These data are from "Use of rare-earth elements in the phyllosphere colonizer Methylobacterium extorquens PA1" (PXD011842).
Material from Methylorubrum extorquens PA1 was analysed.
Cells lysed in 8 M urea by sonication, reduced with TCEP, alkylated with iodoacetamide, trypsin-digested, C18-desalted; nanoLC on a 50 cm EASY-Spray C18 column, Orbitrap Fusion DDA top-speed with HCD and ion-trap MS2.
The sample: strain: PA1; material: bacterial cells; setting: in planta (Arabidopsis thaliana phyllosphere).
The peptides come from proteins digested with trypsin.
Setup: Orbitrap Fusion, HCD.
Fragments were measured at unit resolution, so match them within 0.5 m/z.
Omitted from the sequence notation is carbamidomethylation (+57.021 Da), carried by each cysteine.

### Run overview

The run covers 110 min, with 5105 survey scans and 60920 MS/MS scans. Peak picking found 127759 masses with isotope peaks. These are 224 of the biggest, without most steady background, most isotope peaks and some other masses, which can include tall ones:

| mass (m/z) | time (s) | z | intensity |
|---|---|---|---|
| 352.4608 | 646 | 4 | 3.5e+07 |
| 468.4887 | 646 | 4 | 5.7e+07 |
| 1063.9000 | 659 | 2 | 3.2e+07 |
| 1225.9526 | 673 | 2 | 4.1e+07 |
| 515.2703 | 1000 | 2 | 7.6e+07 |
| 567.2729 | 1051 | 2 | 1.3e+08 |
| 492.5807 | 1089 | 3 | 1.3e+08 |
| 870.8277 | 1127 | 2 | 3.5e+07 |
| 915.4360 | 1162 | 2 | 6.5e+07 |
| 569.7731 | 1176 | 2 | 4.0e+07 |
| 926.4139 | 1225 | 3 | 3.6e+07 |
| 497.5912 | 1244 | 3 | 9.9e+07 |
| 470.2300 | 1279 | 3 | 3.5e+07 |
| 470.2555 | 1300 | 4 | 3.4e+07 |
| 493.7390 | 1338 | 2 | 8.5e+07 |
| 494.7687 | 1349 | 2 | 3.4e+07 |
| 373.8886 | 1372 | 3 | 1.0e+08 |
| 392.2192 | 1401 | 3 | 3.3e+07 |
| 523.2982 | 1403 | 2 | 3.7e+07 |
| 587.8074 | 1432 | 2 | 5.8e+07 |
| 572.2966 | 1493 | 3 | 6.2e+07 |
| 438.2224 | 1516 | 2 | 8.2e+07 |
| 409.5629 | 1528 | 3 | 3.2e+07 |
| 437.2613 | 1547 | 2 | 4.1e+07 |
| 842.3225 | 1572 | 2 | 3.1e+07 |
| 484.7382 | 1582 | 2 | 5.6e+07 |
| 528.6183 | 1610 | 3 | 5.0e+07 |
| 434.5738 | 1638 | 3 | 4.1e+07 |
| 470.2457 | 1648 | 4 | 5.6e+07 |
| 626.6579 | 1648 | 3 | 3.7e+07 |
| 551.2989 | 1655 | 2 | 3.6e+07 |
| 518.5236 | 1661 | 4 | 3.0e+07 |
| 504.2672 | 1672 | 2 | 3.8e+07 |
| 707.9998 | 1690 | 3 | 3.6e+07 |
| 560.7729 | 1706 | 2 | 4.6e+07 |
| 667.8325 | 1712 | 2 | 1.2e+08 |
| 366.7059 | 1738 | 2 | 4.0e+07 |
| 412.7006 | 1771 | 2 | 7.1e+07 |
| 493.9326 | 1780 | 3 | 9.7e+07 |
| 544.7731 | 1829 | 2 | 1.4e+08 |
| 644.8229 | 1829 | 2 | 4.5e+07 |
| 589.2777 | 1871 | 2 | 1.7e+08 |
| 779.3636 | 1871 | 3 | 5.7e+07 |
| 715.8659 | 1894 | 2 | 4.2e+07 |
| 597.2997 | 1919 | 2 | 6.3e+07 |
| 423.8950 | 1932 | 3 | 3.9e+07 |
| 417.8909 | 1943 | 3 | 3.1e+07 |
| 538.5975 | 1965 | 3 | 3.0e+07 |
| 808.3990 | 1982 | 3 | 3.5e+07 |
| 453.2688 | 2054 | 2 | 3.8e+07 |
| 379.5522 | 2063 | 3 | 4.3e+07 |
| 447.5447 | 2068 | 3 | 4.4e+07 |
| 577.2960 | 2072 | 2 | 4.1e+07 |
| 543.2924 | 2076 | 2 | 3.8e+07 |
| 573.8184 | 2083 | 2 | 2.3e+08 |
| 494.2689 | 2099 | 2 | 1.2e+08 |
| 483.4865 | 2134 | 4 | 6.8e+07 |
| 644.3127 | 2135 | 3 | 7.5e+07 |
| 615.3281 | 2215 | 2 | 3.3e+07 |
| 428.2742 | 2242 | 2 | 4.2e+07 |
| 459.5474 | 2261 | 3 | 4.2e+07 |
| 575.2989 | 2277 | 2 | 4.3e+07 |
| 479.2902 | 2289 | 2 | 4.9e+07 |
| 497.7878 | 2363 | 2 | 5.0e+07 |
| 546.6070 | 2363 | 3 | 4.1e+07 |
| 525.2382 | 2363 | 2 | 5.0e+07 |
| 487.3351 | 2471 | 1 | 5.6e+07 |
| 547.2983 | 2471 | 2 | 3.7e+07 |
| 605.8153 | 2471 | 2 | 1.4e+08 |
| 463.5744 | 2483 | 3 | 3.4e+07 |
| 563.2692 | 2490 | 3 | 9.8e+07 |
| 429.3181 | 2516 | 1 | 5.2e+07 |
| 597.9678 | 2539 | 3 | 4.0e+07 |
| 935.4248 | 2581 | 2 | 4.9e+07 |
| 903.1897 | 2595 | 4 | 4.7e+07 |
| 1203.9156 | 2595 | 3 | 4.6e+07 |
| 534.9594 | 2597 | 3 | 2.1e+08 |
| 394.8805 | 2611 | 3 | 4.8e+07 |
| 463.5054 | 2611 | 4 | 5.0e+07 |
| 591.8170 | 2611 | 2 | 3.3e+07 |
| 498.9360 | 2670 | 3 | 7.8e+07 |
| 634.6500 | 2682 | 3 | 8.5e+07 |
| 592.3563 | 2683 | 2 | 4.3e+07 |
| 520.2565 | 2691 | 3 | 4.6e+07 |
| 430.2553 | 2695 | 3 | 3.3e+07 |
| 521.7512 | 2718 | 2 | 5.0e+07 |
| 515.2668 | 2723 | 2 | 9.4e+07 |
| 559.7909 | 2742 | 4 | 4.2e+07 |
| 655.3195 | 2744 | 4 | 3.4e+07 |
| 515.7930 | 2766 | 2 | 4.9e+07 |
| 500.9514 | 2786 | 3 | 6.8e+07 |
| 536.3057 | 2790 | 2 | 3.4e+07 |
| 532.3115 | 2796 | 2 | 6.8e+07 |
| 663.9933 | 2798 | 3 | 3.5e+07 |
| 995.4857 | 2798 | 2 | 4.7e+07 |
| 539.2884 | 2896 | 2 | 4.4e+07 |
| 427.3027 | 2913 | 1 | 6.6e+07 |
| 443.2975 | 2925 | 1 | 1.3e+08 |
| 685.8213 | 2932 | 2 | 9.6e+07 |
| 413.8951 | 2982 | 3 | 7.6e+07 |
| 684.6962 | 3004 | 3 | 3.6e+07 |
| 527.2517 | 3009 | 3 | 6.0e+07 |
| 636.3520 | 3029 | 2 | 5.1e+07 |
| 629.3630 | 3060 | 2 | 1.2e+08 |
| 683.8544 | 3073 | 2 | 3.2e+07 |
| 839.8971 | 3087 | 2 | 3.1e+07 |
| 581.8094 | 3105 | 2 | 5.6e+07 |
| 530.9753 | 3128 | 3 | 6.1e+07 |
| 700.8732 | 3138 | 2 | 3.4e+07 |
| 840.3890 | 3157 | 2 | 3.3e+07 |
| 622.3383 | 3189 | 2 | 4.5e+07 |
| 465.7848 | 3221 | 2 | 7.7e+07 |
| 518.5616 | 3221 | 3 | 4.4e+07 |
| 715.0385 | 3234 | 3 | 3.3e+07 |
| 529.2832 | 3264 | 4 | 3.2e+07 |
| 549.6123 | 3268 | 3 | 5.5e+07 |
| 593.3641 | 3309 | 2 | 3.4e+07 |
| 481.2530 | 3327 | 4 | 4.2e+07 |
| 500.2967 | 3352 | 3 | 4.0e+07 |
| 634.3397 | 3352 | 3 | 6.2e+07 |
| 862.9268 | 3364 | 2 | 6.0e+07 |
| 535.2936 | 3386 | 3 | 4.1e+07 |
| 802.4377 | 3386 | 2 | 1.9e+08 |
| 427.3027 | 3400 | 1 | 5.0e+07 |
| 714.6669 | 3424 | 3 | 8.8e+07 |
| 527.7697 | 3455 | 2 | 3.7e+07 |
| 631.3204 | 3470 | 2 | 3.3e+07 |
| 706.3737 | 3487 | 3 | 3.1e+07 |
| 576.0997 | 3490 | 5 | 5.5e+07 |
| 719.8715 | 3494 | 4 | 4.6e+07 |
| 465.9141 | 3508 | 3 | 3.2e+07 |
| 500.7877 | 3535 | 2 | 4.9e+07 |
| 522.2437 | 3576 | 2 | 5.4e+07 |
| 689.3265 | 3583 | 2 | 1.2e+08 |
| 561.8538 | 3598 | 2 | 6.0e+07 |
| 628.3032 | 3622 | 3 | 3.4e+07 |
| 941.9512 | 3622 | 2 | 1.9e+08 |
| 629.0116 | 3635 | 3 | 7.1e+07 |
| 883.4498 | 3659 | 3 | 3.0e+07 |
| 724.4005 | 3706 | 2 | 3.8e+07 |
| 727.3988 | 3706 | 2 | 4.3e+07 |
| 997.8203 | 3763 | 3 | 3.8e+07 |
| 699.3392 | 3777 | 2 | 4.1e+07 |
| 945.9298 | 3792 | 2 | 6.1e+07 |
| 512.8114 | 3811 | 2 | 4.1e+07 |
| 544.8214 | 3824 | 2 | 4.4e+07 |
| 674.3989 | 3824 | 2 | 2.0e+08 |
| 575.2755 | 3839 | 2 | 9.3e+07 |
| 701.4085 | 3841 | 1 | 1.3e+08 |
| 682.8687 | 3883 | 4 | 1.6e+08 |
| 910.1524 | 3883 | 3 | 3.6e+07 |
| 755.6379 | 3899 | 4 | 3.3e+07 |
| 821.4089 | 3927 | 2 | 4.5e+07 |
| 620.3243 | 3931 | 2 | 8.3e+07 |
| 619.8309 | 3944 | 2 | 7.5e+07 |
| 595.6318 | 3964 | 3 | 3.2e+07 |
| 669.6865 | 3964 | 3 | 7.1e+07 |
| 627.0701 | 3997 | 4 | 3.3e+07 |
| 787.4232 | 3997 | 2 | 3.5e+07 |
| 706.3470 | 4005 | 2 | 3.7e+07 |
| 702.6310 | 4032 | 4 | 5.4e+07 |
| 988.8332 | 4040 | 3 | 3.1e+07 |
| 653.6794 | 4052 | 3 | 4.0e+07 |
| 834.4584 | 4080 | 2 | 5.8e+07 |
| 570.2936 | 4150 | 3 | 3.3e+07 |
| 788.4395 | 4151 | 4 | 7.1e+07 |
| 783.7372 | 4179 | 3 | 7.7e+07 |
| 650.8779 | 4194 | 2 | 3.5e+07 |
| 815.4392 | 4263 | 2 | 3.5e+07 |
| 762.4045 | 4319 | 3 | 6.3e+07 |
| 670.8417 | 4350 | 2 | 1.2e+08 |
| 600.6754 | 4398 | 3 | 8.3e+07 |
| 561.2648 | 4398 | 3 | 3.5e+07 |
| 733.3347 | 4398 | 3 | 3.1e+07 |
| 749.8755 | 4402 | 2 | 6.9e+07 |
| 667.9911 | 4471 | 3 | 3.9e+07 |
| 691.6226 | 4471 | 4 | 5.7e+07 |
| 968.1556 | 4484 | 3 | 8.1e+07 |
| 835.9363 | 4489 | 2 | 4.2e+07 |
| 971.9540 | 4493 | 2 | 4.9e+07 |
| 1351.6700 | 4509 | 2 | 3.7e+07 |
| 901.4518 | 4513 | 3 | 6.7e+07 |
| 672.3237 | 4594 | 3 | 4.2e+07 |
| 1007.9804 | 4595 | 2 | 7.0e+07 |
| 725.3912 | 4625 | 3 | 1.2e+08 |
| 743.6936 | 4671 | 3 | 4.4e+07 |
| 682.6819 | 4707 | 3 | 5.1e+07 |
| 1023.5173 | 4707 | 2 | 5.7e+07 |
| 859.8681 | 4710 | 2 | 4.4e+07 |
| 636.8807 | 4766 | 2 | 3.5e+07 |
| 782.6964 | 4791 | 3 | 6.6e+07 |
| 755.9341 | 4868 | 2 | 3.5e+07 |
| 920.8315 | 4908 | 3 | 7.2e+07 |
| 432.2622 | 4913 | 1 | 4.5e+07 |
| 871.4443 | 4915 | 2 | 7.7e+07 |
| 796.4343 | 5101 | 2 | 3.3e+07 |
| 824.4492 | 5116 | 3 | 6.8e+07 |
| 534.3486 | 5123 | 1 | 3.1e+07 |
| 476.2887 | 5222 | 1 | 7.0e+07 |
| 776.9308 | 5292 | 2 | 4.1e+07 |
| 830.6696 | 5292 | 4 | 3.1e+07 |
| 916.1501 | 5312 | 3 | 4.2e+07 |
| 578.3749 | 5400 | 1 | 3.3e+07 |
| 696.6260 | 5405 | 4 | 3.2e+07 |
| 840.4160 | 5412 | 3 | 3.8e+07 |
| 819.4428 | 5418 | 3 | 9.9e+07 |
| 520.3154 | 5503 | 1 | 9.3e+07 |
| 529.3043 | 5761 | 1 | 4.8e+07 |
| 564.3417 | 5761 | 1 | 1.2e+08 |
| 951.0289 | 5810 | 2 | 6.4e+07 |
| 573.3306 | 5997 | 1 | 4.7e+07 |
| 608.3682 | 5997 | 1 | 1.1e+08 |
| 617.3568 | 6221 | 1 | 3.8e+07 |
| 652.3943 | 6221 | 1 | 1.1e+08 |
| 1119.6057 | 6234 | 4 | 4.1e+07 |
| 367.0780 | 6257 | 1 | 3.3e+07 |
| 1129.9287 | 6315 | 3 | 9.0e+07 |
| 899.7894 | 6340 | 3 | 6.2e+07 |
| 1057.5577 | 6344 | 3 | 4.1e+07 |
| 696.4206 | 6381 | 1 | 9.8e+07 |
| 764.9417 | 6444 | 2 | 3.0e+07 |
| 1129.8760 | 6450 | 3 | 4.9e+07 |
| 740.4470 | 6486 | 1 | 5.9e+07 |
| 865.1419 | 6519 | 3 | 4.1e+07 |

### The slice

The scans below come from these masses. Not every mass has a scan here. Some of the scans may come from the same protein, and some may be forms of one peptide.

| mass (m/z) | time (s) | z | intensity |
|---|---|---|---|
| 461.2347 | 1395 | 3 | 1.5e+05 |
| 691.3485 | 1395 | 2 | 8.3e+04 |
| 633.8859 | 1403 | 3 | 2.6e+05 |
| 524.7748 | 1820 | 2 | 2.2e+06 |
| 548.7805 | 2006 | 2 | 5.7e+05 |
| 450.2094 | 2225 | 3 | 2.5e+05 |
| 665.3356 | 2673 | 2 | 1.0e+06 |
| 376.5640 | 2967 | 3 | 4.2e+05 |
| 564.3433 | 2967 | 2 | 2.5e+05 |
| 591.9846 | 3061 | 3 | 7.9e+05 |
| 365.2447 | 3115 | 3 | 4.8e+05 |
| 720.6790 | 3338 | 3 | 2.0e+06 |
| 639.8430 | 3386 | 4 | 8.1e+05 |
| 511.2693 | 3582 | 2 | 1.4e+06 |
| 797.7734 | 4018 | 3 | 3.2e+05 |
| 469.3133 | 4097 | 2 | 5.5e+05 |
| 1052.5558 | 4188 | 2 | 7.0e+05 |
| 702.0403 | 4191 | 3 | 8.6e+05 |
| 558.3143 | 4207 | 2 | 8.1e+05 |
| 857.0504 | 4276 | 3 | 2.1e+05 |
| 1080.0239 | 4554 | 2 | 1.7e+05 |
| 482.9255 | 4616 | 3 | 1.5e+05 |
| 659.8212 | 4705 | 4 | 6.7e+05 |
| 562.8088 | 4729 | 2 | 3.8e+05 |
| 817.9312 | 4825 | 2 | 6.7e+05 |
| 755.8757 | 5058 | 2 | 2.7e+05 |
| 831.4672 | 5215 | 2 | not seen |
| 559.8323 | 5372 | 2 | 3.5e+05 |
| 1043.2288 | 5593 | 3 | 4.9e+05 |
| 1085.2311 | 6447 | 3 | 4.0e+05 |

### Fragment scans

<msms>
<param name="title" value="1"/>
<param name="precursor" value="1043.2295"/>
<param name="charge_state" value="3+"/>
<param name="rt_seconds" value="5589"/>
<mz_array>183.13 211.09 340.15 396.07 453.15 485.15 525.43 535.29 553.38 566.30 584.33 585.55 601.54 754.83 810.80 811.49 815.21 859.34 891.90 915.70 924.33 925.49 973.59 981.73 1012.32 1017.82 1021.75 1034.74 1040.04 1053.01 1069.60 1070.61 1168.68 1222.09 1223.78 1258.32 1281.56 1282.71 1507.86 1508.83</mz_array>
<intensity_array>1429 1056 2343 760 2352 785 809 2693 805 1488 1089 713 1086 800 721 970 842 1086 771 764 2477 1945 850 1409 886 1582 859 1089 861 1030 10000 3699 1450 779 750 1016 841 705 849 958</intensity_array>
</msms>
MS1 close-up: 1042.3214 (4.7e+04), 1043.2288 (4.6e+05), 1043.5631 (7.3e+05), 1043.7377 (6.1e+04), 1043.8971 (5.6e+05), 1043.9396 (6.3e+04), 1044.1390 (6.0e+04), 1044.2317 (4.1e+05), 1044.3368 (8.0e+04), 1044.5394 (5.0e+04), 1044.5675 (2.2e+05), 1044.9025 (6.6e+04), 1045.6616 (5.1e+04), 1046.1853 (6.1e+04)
Plausible peptides:
#1 AVSGPTAPWDKIVGQPLEIVPLEEPAAASGK - 0.90
Fragment matches:
y11^2 535.29
b7-18 566.30
b7 584.33
y7 601.54
y9 or b17^2 859.34
b18^2 924.33
y11 1069.60
y11 isotope 1070.61
y12 1168.68
b12 1223.78
b15 1507.86
b15 isotope 1508.83

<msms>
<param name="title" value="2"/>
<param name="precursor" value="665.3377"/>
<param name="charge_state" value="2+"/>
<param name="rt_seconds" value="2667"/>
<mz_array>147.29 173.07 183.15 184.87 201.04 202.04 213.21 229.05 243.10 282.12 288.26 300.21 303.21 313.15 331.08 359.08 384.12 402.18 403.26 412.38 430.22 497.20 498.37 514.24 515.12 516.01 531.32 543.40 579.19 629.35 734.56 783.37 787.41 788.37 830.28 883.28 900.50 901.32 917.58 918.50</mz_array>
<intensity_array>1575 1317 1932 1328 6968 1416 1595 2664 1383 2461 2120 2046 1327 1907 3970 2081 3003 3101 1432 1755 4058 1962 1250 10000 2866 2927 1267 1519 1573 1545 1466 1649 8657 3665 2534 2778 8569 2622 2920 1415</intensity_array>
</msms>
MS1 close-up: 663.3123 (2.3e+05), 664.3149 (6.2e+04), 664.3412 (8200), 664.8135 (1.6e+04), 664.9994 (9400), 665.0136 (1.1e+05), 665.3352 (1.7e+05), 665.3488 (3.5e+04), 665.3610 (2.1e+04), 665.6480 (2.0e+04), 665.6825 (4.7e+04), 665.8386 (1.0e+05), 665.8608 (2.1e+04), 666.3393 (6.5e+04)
Plausible peptides:
#1 AGSDVIGTDPEIR - 0.99
Fragment matches:
y2 288.26
a4 303.21
b4-18 313.15
b4 331.08
a5 402.18
b5 430.22
y4-17 497.20
y4 514.24
y4 isotope 515.12
b6 543.40
y5 629.35
y7 787.41
y7 isotope 788.37
y8 900.50
y8 isotope 901.32

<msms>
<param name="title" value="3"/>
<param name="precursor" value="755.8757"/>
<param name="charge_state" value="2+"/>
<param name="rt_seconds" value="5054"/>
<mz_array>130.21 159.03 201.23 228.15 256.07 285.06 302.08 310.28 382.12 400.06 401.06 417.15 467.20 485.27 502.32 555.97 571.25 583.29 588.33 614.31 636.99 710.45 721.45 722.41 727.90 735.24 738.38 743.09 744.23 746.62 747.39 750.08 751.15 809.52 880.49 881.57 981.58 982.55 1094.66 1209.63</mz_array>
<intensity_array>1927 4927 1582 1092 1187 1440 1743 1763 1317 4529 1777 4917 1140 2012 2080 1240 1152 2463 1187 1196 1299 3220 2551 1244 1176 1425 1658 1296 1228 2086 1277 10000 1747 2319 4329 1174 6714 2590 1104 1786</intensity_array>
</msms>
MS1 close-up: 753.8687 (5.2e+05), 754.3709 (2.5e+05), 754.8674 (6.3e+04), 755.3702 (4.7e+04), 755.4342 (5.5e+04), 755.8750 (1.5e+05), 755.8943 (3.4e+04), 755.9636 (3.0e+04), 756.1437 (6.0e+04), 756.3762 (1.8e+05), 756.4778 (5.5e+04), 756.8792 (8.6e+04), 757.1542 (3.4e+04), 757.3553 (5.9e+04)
Plausible peptides:
#1 WDDITAVTDALYK - 0.99
Fragment matches:
y1-17 130.21
b2 302.08
y2 310.28
b3 417.15
a4 502.32
b5-17 614.31
y6 710.45
y7 809.52
y8 880.49
y8 isotope 881.57
y9 981.58
y9 isotope 982.55
y10 1094.66
y11 1209.63

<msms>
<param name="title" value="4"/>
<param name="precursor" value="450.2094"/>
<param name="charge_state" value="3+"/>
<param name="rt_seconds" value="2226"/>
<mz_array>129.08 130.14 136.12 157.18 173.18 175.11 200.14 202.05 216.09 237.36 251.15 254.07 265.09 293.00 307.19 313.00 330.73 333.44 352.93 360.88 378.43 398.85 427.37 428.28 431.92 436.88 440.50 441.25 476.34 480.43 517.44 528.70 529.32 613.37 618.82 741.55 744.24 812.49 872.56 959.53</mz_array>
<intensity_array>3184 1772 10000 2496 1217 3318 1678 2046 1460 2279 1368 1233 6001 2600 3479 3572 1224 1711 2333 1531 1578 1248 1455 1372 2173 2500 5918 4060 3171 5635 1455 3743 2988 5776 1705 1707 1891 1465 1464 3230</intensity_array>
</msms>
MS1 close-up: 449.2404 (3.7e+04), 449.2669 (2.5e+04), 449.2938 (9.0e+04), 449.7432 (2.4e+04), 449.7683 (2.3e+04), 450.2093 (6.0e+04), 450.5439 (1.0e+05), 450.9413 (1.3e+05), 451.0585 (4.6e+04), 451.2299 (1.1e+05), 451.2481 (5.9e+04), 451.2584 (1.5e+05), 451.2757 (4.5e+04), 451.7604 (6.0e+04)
Plausible peptides:
#1 YEPSGAMHGLMR - 0.99
Fragment matches:
Imm-Y 136.12
y1-18 157.18
y1 175.11
a2 265.09
b2 293.00
y5^2 307.19
y10^3 352.93
y8^2 436.88
y4 476.34
y9^2 480.43
y10^2 528.70
y5 613.37
y6 744.24
y8 872.56
y9 959.53

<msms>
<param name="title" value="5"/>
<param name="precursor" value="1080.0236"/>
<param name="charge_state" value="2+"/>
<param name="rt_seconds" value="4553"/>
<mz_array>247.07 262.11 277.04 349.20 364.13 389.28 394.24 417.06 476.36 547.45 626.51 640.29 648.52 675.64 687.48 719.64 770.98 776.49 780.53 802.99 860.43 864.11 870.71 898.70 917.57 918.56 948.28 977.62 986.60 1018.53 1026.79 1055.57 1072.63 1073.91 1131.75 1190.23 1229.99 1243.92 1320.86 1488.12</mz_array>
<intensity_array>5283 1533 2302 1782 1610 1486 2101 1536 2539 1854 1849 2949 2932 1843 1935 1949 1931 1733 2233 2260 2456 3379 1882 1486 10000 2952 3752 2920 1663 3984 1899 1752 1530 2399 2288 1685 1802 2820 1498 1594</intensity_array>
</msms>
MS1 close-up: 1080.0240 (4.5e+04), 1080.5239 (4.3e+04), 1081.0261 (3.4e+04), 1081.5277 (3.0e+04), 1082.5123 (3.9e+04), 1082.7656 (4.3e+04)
Plausible peptides:
#1 VFFESDSTDLTPTATATLDK - 0.99
Fragment matches:
b2 247.07
y2 262.11
b3 394.24
y4 476.36
y5 547.45
y6 648.52
y7 719.64
y9 917.57
y9 isotope 918.56
y18-18^2 948.28
y10 1018.53
y11 1131.75

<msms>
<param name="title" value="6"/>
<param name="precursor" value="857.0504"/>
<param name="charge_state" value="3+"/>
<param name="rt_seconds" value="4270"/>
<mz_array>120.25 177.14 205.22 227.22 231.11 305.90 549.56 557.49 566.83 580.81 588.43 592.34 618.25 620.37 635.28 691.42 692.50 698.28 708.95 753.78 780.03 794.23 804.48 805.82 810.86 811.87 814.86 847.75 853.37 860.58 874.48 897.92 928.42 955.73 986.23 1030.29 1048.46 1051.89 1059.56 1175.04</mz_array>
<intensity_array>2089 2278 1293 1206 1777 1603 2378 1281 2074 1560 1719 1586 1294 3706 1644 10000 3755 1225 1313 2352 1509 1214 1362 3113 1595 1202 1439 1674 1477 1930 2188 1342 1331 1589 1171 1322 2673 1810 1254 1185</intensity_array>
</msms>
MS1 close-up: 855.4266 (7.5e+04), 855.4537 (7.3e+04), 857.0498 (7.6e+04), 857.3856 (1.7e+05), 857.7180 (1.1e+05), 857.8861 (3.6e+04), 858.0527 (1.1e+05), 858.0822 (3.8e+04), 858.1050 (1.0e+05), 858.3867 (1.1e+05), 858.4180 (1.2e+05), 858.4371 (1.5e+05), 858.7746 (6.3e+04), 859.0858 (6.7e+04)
Plausible peptides:
#1 GFTQDDAHIFCTEDQLAAECLK - 0.90
Fragment matches:
Imm-F 120.25
a2 177.14
b2 205.22
y4 or b5 549.56
b10^2 566.83
y5 620.37
y6 691.42
y6 isotope 692.50
y7 804.48
b15-18^2 874.48
y18-18^2 1059.56

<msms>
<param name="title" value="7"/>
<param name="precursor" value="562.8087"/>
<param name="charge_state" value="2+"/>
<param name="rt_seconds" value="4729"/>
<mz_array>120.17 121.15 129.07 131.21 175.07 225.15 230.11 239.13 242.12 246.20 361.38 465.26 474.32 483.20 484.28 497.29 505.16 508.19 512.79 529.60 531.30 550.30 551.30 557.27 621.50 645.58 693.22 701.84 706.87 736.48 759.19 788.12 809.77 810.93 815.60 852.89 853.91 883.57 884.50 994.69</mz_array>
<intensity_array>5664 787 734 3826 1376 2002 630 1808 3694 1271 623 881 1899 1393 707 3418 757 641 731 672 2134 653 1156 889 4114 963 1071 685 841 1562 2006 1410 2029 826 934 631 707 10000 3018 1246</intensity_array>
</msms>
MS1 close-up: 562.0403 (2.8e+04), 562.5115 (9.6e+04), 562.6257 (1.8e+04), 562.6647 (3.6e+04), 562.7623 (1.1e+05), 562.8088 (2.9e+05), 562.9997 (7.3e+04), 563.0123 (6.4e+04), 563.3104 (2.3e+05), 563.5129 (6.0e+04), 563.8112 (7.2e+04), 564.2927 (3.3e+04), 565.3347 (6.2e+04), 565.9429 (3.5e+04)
Plausible peptides:
#1 IQFDFLVSR - 0.99
Fragment matches:
Imm-F 120.17
y1 175.07
b2-17 225.15
b2 242.12
y4 474.32
y8-18^2 497.29
y5 621.50
y6 736.48
y7 883.57
y7 isotope 884.50
y8-17 994.69

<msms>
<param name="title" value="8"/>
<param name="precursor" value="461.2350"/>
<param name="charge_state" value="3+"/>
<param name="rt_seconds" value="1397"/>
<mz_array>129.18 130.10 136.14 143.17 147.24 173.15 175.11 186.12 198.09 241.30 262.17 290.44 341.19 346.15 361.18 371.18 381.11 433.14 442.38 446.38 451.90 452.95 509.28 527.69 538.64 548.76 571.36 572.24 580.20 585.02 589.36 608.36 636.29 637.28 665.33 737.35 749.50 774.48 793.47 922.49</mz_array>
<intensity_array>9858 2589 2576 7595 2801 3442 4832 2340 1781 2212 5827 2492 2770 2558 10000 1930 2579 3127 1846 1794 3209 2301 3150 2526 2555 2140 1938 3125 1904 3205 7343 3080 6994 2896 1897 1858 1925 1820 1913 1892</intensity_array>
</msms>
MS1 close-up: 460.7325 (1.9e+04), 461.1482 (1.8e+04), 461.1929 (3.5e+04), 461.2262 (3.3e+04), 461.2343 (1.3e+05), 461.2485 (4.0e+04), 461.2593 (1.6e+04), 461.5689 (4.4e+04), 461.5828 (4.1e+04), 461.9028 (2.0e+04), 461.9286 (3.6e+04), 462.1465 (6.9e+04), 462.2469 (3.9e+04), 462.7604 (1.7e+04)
Plausible peptides:
#1 KGCYVGQEVVSR - 0.99
Fragment matches:
Imm-Y 136.14
y1 175.11
b2 186.12
y2 262.17
b3 346.15
y3 361.18
y4-18 442.38
b4 509.28
y5-18 571.36
y5 589.36
b5 608.36
b6 665.33
y7 774.48
b7 793.47
b8 922.49

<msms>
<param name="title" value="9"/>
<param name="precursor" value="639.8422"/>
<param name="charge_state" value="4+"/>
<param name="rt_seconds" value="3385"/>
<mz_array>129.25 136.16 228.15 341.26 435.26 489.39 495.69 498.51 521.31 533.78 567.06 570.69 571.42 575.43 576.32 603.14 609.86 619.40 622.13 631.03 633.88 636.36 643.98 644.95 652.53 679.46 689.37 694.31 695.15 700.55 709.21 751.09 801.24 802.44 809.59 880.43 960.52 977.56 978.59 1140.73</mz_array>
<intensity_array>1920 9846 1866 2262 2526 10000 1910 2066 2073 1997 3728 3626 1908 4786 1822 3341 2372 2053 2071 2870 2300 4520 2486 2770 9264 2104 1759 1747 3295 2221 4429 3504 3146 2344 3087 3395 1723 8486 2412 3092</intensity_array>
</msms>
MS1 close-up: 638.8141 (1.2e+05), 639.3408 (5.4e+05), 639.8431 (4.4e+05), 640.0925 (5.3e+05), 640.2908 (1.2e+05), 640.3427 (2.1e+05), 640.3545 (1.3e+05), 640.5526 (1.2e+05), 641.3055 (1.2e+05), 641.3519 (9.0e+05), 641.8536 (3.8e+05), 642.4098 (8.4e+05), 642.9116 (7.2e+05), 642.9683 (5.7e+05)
Plausible peptides:
#1 KLVKPELLNNPGIYPDETTMQR - 0.90
Fragment matches:
Imm-Y 136.16
b3 341.26
y8^2 489.39
y9^2 570.69
b10^2 575.43
y5-17 619.40
y5 636.36
b12^2 652.53
b13^2 709.21
y7 880.43
y8-17 960.52
y8 977.56
y8 isotope 978.59
y9 1140.73

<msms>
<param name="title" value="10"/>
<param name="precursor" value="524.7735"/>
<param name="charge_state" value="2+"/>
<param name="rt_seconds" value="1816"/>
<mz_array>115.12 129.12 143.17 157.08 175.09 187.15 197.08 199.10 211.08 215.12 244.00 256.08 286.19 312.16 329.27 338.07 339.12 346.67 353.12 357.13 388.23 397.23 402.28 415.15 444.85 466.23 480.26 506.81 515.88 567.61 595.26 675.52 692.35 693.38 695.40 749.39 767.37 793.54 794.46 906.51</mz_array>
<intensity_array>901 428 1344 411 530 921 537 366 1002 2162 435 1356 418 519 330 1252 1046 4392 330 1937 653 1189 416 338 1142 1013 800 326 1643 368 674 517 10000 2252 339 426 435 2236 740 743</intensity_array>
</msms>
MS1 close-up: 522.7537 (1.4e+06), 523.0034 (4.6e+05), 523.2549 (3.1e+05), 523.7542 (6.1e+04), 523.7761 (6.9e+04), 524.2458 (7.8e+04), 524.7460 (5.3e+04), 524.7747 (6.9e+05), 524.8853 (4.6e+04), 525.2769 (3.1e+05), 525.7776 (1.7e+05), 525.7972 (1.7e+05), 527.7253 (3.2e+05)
Plausible peptides:
#1 AALTPEQYR - 0.99
Fragment matches:
a2 115.12
b2 143.17
y1-18 157.08
y1 175.09
b3 256.08
a4 329.27
y2 338.07
y5^2 346.67
b4 357.13
y6^2 397.23
y7-18^2 444.85
y3 466.23
prec-18^2 515.88
y4 595.26
y5 692.35
y6 793.54
y6 isotope 794.46
y7 906.51

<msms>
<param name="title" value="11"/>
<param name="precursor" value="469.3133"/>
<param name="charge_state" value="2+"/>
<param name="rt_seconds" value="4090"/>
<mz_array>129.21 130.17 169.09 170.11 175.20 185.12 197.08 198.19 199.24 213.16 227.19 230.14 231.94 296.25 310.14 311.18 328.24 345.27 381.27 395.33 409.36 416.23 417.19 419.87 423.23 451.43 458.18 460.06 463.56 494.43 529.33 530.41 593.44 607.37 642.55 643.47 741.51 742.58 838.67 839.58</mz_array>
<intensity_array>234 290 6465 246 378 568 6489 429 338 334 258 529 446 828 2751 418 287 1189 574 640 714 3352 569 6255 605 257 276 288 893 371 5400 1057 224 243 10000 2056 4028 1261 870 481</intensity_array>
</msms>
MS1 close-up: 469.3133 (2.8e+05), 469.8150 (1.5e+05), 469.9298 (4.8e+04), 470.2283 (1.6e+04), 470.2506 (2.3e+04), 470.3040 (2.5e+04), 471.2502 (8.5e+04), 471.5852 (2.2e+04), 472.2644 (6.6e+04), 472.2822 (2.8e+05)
Plausible peptides:
#1 VPVLLALGR - 0.99
Fragment matches:
a2 169.09
y1 175.20
b2 197.08
b3 296.25
y3-17 328.24
y3 345.27
a4 381.27
b4 409.36
y4 416.23
y4 isotope 417.19
y8^2 419.87
a5 494.43
y5 529.33
y5 isotope 530.41
b6 593.44
y6 642.55
y6 isotope 643.47
y7 741.51
y7 isotope 742.58
y8 838.67
y8 isotope 839.58

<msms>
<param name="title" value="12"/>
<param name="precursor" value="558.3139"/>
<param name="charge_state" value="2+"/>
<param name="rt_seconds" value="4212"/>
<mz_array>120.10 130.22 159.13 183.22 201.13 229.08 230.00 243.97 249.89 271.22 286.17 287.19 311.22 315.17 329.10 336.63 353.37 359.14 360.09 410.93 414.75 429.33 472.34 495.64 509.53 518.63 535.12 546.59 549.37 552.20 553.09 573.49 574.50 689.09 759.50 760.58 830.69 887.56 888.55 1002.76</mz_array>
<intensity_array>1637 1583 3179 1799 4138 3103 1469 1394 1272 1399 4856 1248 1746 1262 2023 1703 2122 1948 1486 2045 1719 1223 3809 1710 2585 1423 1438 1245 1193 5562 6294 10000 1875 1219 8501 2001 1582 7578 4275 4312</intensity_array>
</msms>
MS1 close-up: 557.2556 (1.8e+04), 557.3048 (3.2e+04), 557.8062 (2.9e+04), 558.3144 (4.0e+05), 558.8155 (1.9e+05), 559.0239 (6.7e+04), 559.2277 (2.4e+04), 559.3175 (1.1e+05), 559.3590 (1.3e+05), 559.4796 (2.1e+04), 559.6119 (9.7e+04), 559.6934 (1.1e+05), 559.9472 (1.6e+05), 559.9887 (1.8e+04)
Plausible peptides:
#1 IDGAWTLAIR - 0.99
Fragment matches:
Imm-W 159.13
a2 201.13
b2 229.08
y2-17 271.22
b3 286.17
y3 359.14
y4 472.34
prec-18^2 549.37
y5 573.49
y5 isotope 574.50
y6 759.50
y6 isotope 760.58
y8 887.56
y8 isotope 888.55
y9 1002.76

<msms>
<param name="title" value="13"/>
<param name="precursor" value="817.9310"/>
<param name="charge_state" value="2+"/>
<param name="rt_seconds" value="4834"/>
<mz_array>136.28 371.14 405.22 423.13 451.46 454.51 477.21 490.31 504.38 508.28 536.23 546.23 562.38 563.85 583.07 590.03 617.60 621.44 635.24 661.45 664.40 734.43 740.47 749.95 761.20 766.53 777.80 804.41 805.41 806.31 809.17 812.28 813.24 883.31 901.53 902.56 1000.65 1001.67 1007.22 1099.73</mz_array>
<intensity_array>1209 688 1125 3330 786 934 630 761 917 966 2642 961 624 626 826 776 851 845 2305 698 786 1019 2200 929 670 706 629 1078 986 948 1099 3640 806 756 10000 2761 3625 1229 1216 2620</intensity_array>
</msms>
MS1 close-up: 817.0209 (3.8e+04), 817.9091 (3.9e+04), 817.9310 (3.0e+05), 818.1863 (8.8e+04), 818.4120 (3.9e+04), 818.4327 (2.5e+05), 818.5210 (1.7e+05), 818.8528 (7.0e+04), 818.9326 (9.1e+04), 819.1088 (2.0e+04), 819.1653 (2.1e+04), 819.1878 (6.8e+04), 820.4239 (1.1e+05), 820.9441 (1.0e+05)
Plausible peptides:
#1 SGYDIVVPSGPFLQR - 0.90
Fragment matches:
Imm-Y 136.28
b4-18 405.22
b4 423.13
y8^2 451.46
a5 508.28
b5 536.23
y4-17 546.23
b6 635.24
y12^2 664.40
b7 734.43
y7 804.41
prec-18^2 809.17
y8 901.53
y8 isotope 902.56
y9 1000.65
y9 isotope 1001.67
y10 1099.73

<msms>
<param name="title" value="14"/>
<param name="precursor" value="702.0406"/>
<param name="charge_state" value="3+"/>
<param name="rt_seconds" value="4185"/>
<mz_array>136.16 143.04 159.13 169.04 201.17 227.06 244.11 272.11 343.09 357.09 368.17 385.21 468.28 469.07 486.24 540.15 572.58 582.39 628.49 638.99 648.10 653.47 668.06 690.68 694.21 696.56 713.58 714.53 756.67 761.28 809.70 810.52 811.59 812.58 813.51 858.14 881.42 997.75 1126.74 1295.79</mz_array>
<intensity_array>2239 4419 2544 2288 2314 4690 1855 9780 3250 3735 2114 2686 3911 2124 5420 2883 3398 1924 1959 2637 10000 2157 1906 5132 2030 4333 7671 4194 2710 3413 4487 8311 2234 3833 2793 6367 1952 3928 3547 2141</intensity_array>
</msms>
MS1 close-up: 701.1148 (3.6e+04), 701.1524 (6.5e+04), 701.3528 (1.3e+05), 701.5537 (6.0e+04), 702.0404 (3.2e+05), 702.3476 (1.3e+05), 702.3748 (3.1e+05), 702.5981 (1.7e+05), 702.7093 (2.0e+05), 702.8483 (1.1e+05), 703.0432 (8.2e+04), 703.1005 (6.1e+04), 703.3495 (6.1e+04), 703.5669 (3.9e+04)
Plausible peptides:
#1 AAEAPELQPAEGQVNLTLPR - 0.99
Fragment matches:
b2 143.04
a3 244.11
y2 or b3 272.11
b4 343.09
y3-17 368.17
y3 385.21
y4 486.24
y5-17 582.39
y12-18^2 638.99
y12^2 648.10
b14^2 696.56
y6 713.58
y6 isotope 714.53
b16^2 809.70
y7 812.58
y16^2 881.42
y9 997.75
y10 1126.74

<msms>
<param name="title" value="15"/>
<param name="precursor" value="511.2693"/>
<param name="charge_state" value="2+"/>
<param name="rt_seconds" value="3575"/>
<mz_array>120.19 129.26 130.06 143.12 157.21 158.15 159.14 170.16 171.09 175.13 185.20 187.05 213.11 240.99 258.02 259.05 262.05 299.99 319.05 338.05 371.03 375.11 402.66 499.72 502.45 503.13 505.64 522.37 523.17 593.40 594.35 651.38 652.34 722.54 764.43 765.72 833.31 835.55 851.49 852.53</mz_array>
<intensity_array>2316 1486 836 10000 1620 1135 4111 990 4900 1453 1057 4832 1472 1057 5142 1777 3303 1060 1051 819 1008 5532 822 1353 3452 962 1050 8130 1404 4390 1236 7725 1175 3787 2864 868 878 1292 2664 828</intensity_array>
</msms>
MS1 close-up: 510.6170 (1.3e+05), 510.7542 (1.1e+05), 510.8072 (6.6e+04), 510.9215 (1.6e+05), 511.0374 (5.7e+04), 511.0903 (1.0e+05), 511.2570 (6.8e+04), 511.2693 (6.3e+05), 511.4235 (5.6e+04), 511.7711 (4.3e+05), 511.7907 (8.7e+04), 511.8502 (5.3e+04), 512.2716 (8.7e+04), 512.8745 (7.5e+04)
Plausible peptides:
#1 DAAIEFISR - 0.90
#2 GLEEAFLSR - 0.05
Different peptides fit this precursor.
Fragment matches, assuming the first:
Imm-F 120.19
y1-18 157.21
a2 159.14
y1 175.13
b2 187.05
b3 258.02
y2 262.05
b4 371.03
y3 375.11
prec-18^2 502.45
y4 522.37
y4 isotope 523.17
y5 651.38
y5 isotope 652.34
y6 764.43
y7 835.55

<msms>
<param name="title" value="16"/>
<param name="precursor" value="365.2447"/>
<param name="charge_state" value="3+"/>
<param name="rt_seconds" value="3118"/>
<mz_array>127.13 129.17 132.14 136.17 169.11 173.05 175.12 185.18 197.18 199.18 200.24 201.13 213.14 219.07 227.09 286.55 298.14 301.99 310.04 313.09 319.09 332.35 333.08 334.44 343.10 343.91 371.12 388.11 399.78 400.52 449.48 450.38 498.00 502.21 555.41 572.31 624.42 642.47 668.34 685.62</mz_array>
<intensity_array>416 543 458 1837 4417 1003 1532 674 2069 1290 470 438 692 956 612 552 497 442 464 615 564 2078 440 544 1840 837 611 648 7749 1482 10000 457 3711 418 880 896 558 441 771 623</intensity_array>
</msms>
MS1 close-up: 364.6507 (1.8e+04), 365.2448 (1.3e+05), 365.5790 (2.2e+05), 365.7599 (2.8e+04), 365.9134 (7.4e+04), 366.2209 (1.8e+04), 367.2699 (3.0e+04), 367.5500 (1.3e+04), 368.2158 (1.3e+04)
Against scan 11, the neutral mass is about 156.10 Da heavier. Shared peaks include that scan's b2 and y1. Moved by the same mass, divided by the ion's charge: that scan's y4 to 572.31 (y5 here), y5 to 685.62 (y6 here), y8^2 to 498.00 (y9^2 here).
Plausible peptides:
#1 VPVLLALGRR - 0.99
Fragment matches:
a2 169.11
y1 175.12
b2 197.18
y9^3 332.35
y6^2 343.10
y3 388.11
y7^2 399.78
y8^2 449.48
y9^2 498.00
y5-17 555.41
y5 572.31
y6 685.62

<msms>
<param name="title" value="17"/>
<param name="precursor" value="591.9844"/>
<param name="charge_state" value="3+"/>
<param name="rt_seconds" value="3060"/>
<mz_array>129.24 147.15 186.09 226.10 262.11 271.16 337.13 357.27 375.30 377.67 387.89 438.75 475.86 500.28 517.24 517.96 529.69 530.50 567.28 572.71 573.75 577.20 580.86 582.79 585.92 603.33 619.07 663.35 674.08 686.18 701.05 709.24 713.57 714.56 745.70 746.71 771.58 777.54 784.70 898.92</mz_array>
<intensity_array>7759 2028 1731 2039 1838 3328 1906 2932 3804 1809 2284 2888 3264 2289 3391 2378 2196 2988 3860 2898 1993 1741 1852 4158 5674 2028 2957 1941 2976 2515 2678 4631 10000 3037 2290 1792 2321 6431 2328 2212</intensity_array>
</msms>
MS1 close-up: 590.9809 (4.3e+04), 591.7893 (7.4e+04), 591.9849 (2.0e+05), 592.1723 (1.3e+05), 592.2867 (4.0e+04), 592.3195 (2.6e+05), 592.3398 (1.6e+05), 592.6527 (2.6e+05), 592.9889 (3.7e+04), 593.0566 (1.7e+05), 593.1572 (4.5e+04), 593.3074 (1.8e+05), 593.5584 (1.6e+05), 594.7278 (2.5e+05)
Plausible peptides:
#1 LKGDYAEVNAPQILDK - 0.99
Fragment matches:
y1-18 129.24
y1 147.15
y2 262.11
a3 271.16
y3-18 or y6^2 357.27
y3 375.30
b8^2 438.75
y6 713.57
y6 isotope 714.56
b7 777.54
y7 784.70

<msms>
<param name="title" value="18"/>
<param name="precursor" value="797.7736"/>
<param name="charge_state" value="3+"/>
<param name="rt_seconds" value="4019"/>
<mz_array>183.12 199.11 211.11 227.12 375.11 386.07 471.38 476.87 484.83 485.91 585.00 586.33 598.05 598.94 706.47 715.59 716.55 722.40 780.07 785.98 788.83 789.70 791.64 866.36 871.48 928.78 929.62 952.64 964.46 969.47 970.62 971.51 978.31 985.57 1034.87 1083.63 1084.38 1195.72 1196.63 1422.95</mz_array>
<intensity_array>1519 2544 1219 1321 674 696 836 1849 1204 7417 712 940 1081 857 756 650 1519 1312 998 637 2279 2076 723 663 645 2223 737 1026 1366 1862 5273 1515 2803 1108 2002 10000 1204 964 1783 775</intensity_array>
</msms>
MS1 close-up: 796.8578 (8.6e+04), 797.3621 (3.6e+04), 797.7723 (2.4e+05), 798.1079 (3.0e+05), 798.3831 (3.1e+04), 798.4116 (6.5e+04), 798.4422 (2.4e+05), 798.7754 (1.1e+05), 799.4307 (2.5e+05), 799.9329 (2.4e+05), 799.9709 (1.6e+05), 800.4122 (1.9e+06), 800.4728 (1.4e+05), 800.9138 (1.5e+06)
Plausible peptides:
#1 ILPIVYRDGPAPEPGTEVIAGAR - 0.90
Fragment matches:
a2 199.11
b2 227.12
b8^2 or y10^2 485.91
y6 586.33
y7 715.59
y21^3 722.40
b15^2 788.83
y18^2 928.78
b8-18 or y10-18 952.64
y19-17^2 or y19-18^2 969.47
y10 or b8 970.62
y19^2 978.31
y20^2 1034.87
b11 1195.72
y12 1196.63

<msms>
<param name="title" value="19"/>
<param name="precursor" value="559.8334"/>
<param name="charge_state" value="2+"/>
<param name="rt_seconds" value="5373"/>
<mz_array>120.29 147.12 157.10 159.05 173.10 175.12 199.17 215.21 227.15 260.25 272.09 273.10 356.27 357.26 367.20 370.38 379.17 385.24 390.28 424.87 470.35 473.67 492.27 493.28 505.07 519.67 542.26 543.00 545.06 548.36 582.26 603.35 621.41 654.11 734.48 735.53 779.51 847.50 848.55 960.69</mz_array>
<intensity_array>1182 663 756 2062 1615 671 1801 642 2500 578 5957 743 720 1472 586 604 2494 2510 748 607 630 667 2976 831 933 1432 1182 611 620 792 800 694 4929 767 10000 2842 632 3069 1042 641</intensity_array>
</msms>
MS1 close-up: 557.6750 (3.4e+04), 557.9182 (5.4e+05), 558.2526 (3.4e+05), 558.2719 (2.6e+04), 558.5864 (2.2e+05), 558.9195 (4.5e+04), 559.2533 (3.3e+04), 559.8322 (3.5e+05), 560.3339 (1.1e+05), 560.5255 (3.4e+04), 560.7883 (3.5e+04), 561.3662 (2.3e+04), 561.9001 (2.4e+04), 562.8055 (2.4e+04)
Plausible peptides:
#1 TGLILEIFGR - 0.99
Fragment matches:
y1-18 157.10
b2 159.05
y1 175.12
y2-17 215.21
b3 272.09
a4 357.26
b4-18 367.20
y3 379.17
b4 385.24
a5 470.35
y4 492.27
y4 isotope 493.28
y5-18 603.35
y5 621.41
y6 734.48
y6 isotope 735.53
y7 847.50
y7 isotope 848.55
y8 960.69

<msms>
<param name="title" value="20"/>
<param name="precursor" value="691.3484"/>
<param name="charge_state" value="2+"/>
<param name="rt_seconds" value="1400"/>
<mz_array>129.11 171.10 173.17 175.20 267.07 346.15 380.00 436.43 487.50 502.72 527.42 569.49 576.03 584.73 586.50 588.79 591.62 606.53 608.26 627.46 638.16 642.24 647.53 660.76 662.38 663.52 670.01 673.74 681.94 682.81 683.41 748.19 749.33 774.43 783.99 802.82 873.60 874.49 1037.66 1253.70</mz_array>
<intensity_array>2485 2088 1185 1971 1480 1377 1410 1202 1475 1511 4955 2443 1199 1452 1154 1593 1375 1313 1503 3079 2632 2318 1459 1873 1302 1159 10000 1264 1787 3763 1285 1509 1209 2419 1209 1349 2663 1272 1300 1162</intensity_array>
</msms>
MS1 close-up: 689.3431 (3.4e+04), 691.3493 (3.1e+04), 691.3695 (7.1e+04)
The same neutral mass as scan 8, at another charge and at about the same time. Shared peaks include scan 8's b3, b5, y1 and y7.
Plausible peptides:
#1 KGCYVGQEVVSR - 0.90
Fragment matches:
y1 175.20
b3 346.15
b5 608.26
y11^2 627.46
y7 774.43
y8 873.60
y8 isotope 874.49
y11 1253.70

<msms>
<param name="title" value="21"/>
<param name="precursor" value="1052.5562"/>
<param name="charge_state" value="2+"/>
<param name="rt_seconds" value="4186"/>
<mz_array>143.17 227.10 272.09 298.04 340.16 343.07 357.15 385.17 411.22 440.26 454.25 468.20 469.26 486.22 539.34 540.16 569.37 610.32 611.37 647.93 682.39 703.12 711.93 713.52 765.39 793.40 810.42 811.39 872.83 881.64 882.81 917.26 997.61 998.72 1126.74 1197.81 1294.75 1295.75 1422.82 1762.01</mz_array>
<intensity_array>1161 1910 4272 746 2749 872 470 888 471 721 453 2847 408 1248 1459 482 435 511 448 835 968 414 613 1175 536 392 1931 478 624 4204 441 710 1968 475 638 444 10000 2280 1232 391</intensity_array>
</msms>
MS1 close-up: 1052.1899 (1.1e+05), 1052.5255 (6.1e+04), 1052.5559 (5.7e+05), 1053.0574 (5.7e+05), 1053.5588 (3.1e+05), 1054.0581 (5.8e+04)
Same neutral mass as scan 14, at another charge and at about the same time. Shared peaks include scan 14's b4, y3, y4, y6, y9, y10, y12^2 and y16^2.
Plausible peptides:
#1 AAEAPELQPAEGQVNLTLPR - 0.99
Fragment matches:
b2 143.17
b3 or y2 272.09
b4 343.07
y3 385.17
b5 440.26
y4-18 468.20
y4 486.22
b6 569.37
y12^2 647.93
b7 682.39
y13-18^2 703.12
y13^2 711.93
y6 713.52
b8-17 793.40
b8 810.42
b8 isotope 811.39
y16^2 881.64
y17^2 917.26
y9 997.61
y9 isotope 998.72
y10 1126.74
y11 1197.81
y12 1294.75
y12 isotope 1295.75
y13 1422.82
y16 1762.01

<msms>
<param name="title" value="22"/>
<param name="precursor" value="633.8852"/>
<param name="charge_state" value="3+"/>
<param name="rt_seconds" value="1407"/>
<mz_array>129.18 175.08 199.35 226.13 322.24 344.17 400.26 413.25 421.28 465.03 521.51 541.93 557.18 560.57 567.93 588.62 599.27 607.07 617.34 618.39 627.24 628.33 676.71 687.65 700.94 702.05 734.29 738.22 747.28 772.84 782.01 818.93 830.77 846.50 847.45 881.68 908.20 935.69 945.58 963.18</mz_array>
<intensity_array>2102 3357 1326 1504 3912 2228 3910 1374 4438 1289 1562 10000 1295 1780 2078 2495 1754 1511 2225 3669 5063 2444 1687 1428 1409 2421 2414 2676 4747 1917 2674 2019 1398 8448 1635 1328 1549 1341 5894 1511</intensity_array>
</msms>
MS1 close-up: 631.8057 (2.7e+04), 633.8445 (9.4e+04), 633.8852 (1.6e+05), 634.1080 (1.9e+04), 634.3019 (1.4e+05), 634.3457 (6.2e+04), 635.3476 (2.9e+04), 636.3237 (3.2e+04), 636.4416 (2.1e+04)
Plausible peptides: none found

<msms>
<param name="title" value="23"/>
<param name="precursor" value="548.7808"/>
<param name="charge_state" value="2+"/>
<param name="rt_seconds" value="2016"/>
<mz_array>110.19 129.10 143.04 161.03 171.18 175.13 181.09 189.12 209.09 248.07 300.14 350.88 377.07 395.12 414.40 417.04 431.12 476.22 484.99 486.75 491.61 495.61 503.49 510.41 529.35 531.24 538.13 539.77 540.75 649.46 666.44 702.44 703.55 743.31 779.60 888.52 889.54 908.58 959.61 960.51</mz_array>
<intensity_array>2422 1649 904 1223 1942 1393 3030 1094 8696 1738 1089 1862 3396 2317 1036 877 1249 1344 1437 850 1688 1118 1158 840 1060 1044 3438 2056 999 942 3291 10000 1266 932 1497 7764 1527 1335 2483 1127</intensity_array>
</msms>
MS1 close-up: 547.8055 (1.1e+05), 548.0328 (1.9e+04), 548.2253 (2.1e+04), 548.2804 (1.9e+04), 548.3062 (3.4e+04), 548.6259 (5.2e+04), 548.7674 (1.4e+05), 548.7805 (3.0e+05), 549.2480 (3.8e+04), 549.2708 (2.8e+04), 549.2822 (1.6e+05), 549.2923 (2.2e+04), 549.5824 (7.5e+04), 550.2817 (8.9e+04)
Plausible peptides:
#1 HAWPEISTR - 0.99
Fragment matches:
y1 175.13
a2 181.09
b2 209.09
b3-18 377.07
b3 395.12
y4 476.22
prec-18^2 539.77
y6 702.44
y6 isotope 703.55
y7 888.52
y7 isotope 889.54
y8 959.61
y8 isotope 960.51

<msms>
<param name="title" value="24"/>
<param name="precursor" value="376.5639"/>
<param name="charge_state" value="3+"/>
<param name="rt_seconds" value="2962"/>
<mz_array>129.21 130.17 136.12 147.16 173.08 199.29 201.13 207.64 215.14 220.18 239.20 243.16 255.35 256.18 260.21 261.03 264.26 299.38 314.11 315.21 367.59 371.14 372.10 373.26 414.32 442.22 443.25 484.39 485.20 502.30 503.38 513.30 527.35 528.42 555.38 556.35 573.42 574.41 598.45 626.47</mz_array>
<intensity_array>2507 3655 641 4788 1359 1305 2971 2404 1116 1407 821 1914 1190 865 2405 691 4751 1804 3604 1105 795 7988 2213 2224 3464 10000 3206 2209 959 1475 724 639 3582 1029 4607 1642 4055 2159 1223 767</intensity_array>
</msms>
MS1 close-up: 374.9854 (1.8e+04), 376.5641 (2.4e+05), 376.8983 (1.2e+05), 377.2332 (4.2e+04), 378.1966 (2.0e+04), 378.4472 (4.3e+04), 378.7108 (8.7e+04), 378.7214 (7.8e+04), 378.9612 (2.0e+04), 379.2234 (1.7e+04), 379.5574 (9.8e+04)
Plausible peptides:
#1 VRDALAELIK - 0.99
Fragment matches:
y1 147.16
b2-17 239.20
y2-17 243.16
y2 260.21
b6^2 314.11
b3 371.14
b3 isotope 372.10
y3 373.26
b4 442.22
b4 isotope 443.25
y4 502.30
b5 555.38
b5 isotope 556.35
y5 573.42
b6 626.47

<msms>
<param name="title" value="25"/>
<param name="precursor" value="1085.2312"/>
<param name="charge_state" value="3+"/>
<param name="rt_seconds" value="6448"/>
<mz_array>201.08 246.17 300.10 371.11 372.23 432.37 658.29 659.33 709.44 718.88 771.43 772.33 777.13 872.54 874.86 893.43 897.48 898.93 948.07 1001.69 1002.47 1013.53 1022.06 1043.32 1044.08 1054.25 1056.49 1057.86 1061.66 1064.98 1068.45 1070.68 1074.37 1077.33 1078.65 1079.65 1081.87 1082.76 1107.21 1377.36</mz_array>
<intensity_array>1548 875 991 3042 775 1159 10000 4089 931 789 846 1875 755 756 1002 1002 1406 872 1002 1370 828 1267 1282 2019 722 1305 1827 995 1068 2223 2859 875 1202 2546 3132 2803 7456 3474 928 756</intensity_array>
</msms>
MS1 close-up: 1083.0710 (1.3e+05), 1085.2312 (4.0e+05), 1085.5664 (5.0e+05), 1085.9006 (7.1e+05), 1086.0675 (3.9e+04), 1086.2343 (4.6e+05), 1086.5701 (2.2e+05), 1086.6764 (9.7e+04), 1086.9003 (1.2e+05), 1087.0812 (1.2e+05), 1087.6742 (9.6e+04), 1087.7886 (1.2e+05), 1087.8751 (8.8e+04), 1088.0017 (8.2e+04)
Plausible peptides:
#1 TVVAVSGPDALPFLQGILTCNVETLPEGEAR - 0.90
Fragment matches:
b2 201.08
y2 246.17
b3 300.10
b4 371.11
b4 isotope 372.23
y4 432.37
y6 658.29
y6 isotope 659.33
y7 771.43
b16^2 777.13
y8 872.54
b10 897.48
y9 1001.69
y19^2 1074.37

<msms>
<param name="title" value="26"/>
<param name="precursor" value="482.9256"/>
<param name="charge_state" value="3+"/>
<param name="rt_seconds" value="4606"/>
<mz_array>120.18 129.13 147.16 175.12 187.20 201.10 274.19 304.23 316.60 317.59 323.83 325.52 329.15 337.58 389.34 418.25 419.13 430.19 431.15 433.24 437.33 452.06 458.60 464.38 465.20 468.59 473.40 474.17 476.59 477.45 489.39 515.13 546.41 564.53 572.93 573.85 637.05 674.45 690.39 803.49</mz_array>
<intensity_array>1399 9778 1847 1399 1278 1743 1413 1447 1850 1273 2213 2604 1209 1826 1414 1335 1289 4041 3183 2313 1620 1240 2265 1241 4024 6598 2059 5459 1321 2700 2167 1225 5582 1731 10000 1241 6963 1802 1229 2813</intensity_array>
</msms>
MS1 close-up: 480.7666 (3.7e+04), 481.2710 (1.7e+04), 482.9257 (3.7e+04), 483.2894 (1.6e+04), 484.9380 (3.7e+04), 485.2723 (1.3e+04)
Plausible peptides:
#1 EAGYVVAPASLDVR - 0.40
Fragment matches:
y1 175.12
b2 201.10
y2 274.19
y3 389.34
b9^2 430.19
y9^2 or b10-18^2 464.38
b10^2 473.40
b13^2 637.05
b7 690.39

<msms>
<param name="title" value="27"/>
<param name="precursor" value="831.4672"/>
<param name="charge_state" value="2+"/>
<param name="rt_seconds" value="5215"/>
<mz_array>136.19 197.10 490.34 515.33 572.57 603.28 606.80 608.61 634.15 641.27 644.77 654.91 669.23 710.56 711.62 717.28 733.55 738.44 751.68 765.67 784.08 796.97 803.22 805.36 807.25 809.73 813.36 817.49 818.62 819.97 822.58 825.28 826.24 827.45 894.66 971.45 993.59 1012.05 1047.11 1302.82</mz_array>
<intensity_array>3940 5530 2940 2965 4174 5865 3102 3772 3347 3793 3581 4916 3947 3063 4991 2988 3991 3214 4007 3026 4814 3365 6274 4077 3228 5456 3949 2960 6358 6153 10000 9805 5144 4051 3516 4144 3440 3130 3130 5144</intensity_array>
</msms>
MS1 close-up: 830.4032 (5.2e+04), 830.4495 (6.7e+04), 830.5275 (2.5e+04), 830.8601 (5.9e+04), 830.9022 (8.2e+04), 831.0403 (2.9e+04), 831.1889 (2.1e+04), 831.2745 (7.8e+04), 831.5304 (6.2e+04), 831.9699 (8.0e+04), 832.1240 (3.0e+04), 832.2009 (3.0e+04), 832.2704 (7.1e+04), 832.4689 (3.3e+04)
Plausible peptides:
#1 VPYPIVALVGYTNAGK - 0.90
Fragment matches:
Imm-Y 136.19
b2 197.10
y5 490.34
y12^2 603.28
b6 669.23
y7 710.56
y14^2 733.55
y8 809.73
prec-18^2 822.58
y10 993.59
y13 1302.82

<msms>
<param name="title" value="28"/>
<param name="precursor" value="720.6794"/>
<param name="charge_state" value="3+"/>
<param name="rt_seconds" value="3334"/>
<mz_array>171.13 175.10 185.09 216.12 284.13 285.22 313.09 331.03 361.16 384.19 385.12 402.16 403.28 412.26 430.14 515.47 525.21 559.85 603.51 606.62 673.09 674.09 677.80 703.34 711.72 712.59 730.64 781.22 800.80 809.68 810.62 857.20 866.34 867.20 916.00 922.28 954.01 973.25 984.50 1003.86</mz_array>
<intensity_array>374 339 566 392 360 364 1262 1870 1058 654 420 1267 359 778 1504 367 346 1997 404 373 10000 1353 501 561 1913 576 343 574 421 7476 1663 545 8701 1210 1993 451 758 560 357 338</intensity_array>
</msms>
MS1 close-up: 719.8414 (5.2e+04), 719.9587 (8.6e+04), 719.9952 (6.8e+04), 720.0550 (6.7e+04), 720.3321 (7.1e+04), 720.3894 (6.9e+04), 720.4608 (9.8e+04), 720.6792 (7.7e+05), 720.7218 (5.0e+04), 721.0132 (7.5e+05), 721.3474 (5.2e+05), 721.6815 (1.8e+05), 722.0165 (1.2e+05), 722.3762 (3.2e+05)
Plausible peptides:
#1 AGSDVIGTDPEIRTEEEWR - 0.99
Fragment matches:
y1 175.10
b3 216.12
b4-18 313.09
b4 331.03
y2 361.16
a5 402.16
b5-18 412.26
b5 430.14
b6-18 525.21
y8^2 559.85
y10^2 673.09
y11^2 730.64
y13^2 809.68
y14^2 866.34
y16^2 973.25
b18-18^2 984.50

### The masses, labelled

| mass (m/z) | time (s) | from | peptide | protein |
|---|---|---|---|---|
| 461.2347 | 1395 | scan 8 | KGCYVGQEVVSR | Folate-binding protein YgfZ (A0A1S1P1T5) |
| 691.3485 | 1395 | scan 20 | KGCYVGQEVVSR | Folate-binding protein YgfZ (A0A1S1P1T5) |
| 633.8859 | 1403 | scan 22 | unlabelled | - |
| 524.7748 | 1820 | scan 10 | AALTPEQYR | peptide-methionine (R)-S-oxide reductase (B7L0M8) |
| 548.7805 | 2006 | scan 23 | HAWPEISTR | Putrescine-binding periplasmic protein (A0AAX3WF48) |
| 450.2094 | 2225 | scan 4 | YEPSGAMHGLMR | thrS |
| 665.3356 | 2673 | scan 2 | AGSDVIGTDPEIR | peptide-methionine (R)-S-oxide reductase (B7L0M8) |
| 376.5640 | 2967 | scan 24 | VRDALAELIK | Uncharacterized protein (A0AAX3WPP1) |
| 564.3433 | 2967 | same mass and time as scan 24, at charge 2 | VRDALAELIK | Uncharacterized protein (A0AAX3WPP1) |
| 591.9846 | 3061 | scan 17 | LKGDYAEVNAPQILDK | thrS |
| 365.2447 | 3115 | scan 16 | VPVLLALGRR | thrS |
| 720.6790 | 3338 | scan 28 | AGSDVIGTDPEIRTEEEWR | peptide-methionine (R)-S-oxide reductase (B7L0M8) |
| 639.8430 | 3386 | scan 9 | KLVKPELLNNPGIYPDETTMQR | Putrescine-binding periplasmic protein (A0AAX3WF48) |
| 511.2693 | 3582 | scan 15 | DAAIEFISR | thrS |
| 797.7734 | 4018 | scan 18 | ILPIVYRDGPAPEPGTEVIAGAR | Folate-binding protein YgfZ (A0A1S1P1T5) |
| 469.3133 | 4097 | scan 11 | VPVLLALGR | thrS |
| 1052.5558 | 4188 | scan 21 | AAEAPELQPAEGQVNLTLPR | Uncharacterized protein (A0AAX3WPP1) |
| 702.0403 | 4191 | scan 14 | AAEAPELQPAEGQVNLTLPR | Uncharacterized protein (A0AAX3WPP1) |
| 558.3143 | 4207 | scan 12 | IDGAWTLAIR | Uncharacterized protein (A0AAX3WPP1) |
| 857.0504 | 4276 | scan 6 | GFTQDDAHIFCTEDQLAAECLK | thrS |
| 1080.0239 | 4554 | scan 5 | VFFESDSTDLTPTATATLDK | pal |
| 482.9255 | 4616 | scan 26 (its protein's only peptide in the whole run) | EAGYVVAPASLDVR (only a guess) | Uncharacterized protein (A0A1S1P894), if the peptide is right (rests on one peptide) |
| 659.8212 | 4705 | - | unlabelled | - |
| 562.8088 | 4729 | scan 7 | IQFDFLVSR | Folate-binding protein YgfZ (A0A1S1P1T5) |
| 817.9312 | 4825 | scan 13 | SGYDIVVPSGPFLQR | Putrescine-binding periplasmic protein (A0AAX3WF48) |
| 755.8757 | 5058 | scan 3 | WDDITAVTDALYK | Putrescine-binding periplasmic protein (A0AAX3WF48) |
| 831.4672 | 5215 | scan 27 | VPYPIVALVGYTNAGK | hflX |
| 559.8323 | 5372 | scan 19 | TGLILEIFGR | hflX |
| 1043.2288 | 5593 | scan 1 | AVSGPTAPWDKIVGQPLEIVPLEEPAAASGK | Putative ABC-type Co2+ transport system, periplasmic component (B7KRY6) |
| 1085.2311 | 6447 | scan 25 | TVVAVSGPDALPFLQGILTCNVETLPEGEAR | Folate-binding protein YgfZ (A0A1S1P1T5) |

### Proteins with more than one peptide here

- Scans 2, 10 and 28: 3 peptides of peptide-methionine (R)-S-oxide reductase (Mchl_0833, B7L0M8, Methylorubrum extorquens). These scans cover residues 2-29 of its 138 residues.
- Scans 3, 9, 13 and 23: 4 peptides of Putrescine-binding periplasmic protein (KEC54_22605, A0AAX3WF48, Methylorubrum extorquens). These scans cover residues 74-88, 108-116, 200-212 and 319-340 of its 366 residues.
- Scans 4, 6, 11, 15, 16 and 17: 6 peptides of Threonine--tRNA ligase (thrS, A0A2N9AS65, Methylorubrum extorquens). These scans cover residues 54-62, 285-300, 369-380, 383-404 and 601-610 of its 675 residues.
- Scans 7, 8, 18, 20 and 25: 4 peptides of Folate-binding protein YgfZ (BK022_21395, A0A1S1P1T5, Methylorubrum extorquens). These scans cover residues 10-40, 51-59, 181-192 and 203-225 of its 284 residues.
- Scans 12, 14, 21 and 24: 3 peptides of Uncharacterized protein (KEC54_13355, A0AAX3WPP1, Methylorubrum extorquens). These scans cover residues 8-17 and 53-82 of its 112 residues.
- Scans 19 and 27: 2 peptides of GTPase HflX (hflX, A0A2N9AQC5, Methylorubrum extorquens). These scans cover residues 134-143 and 226-241 of its 471 residues.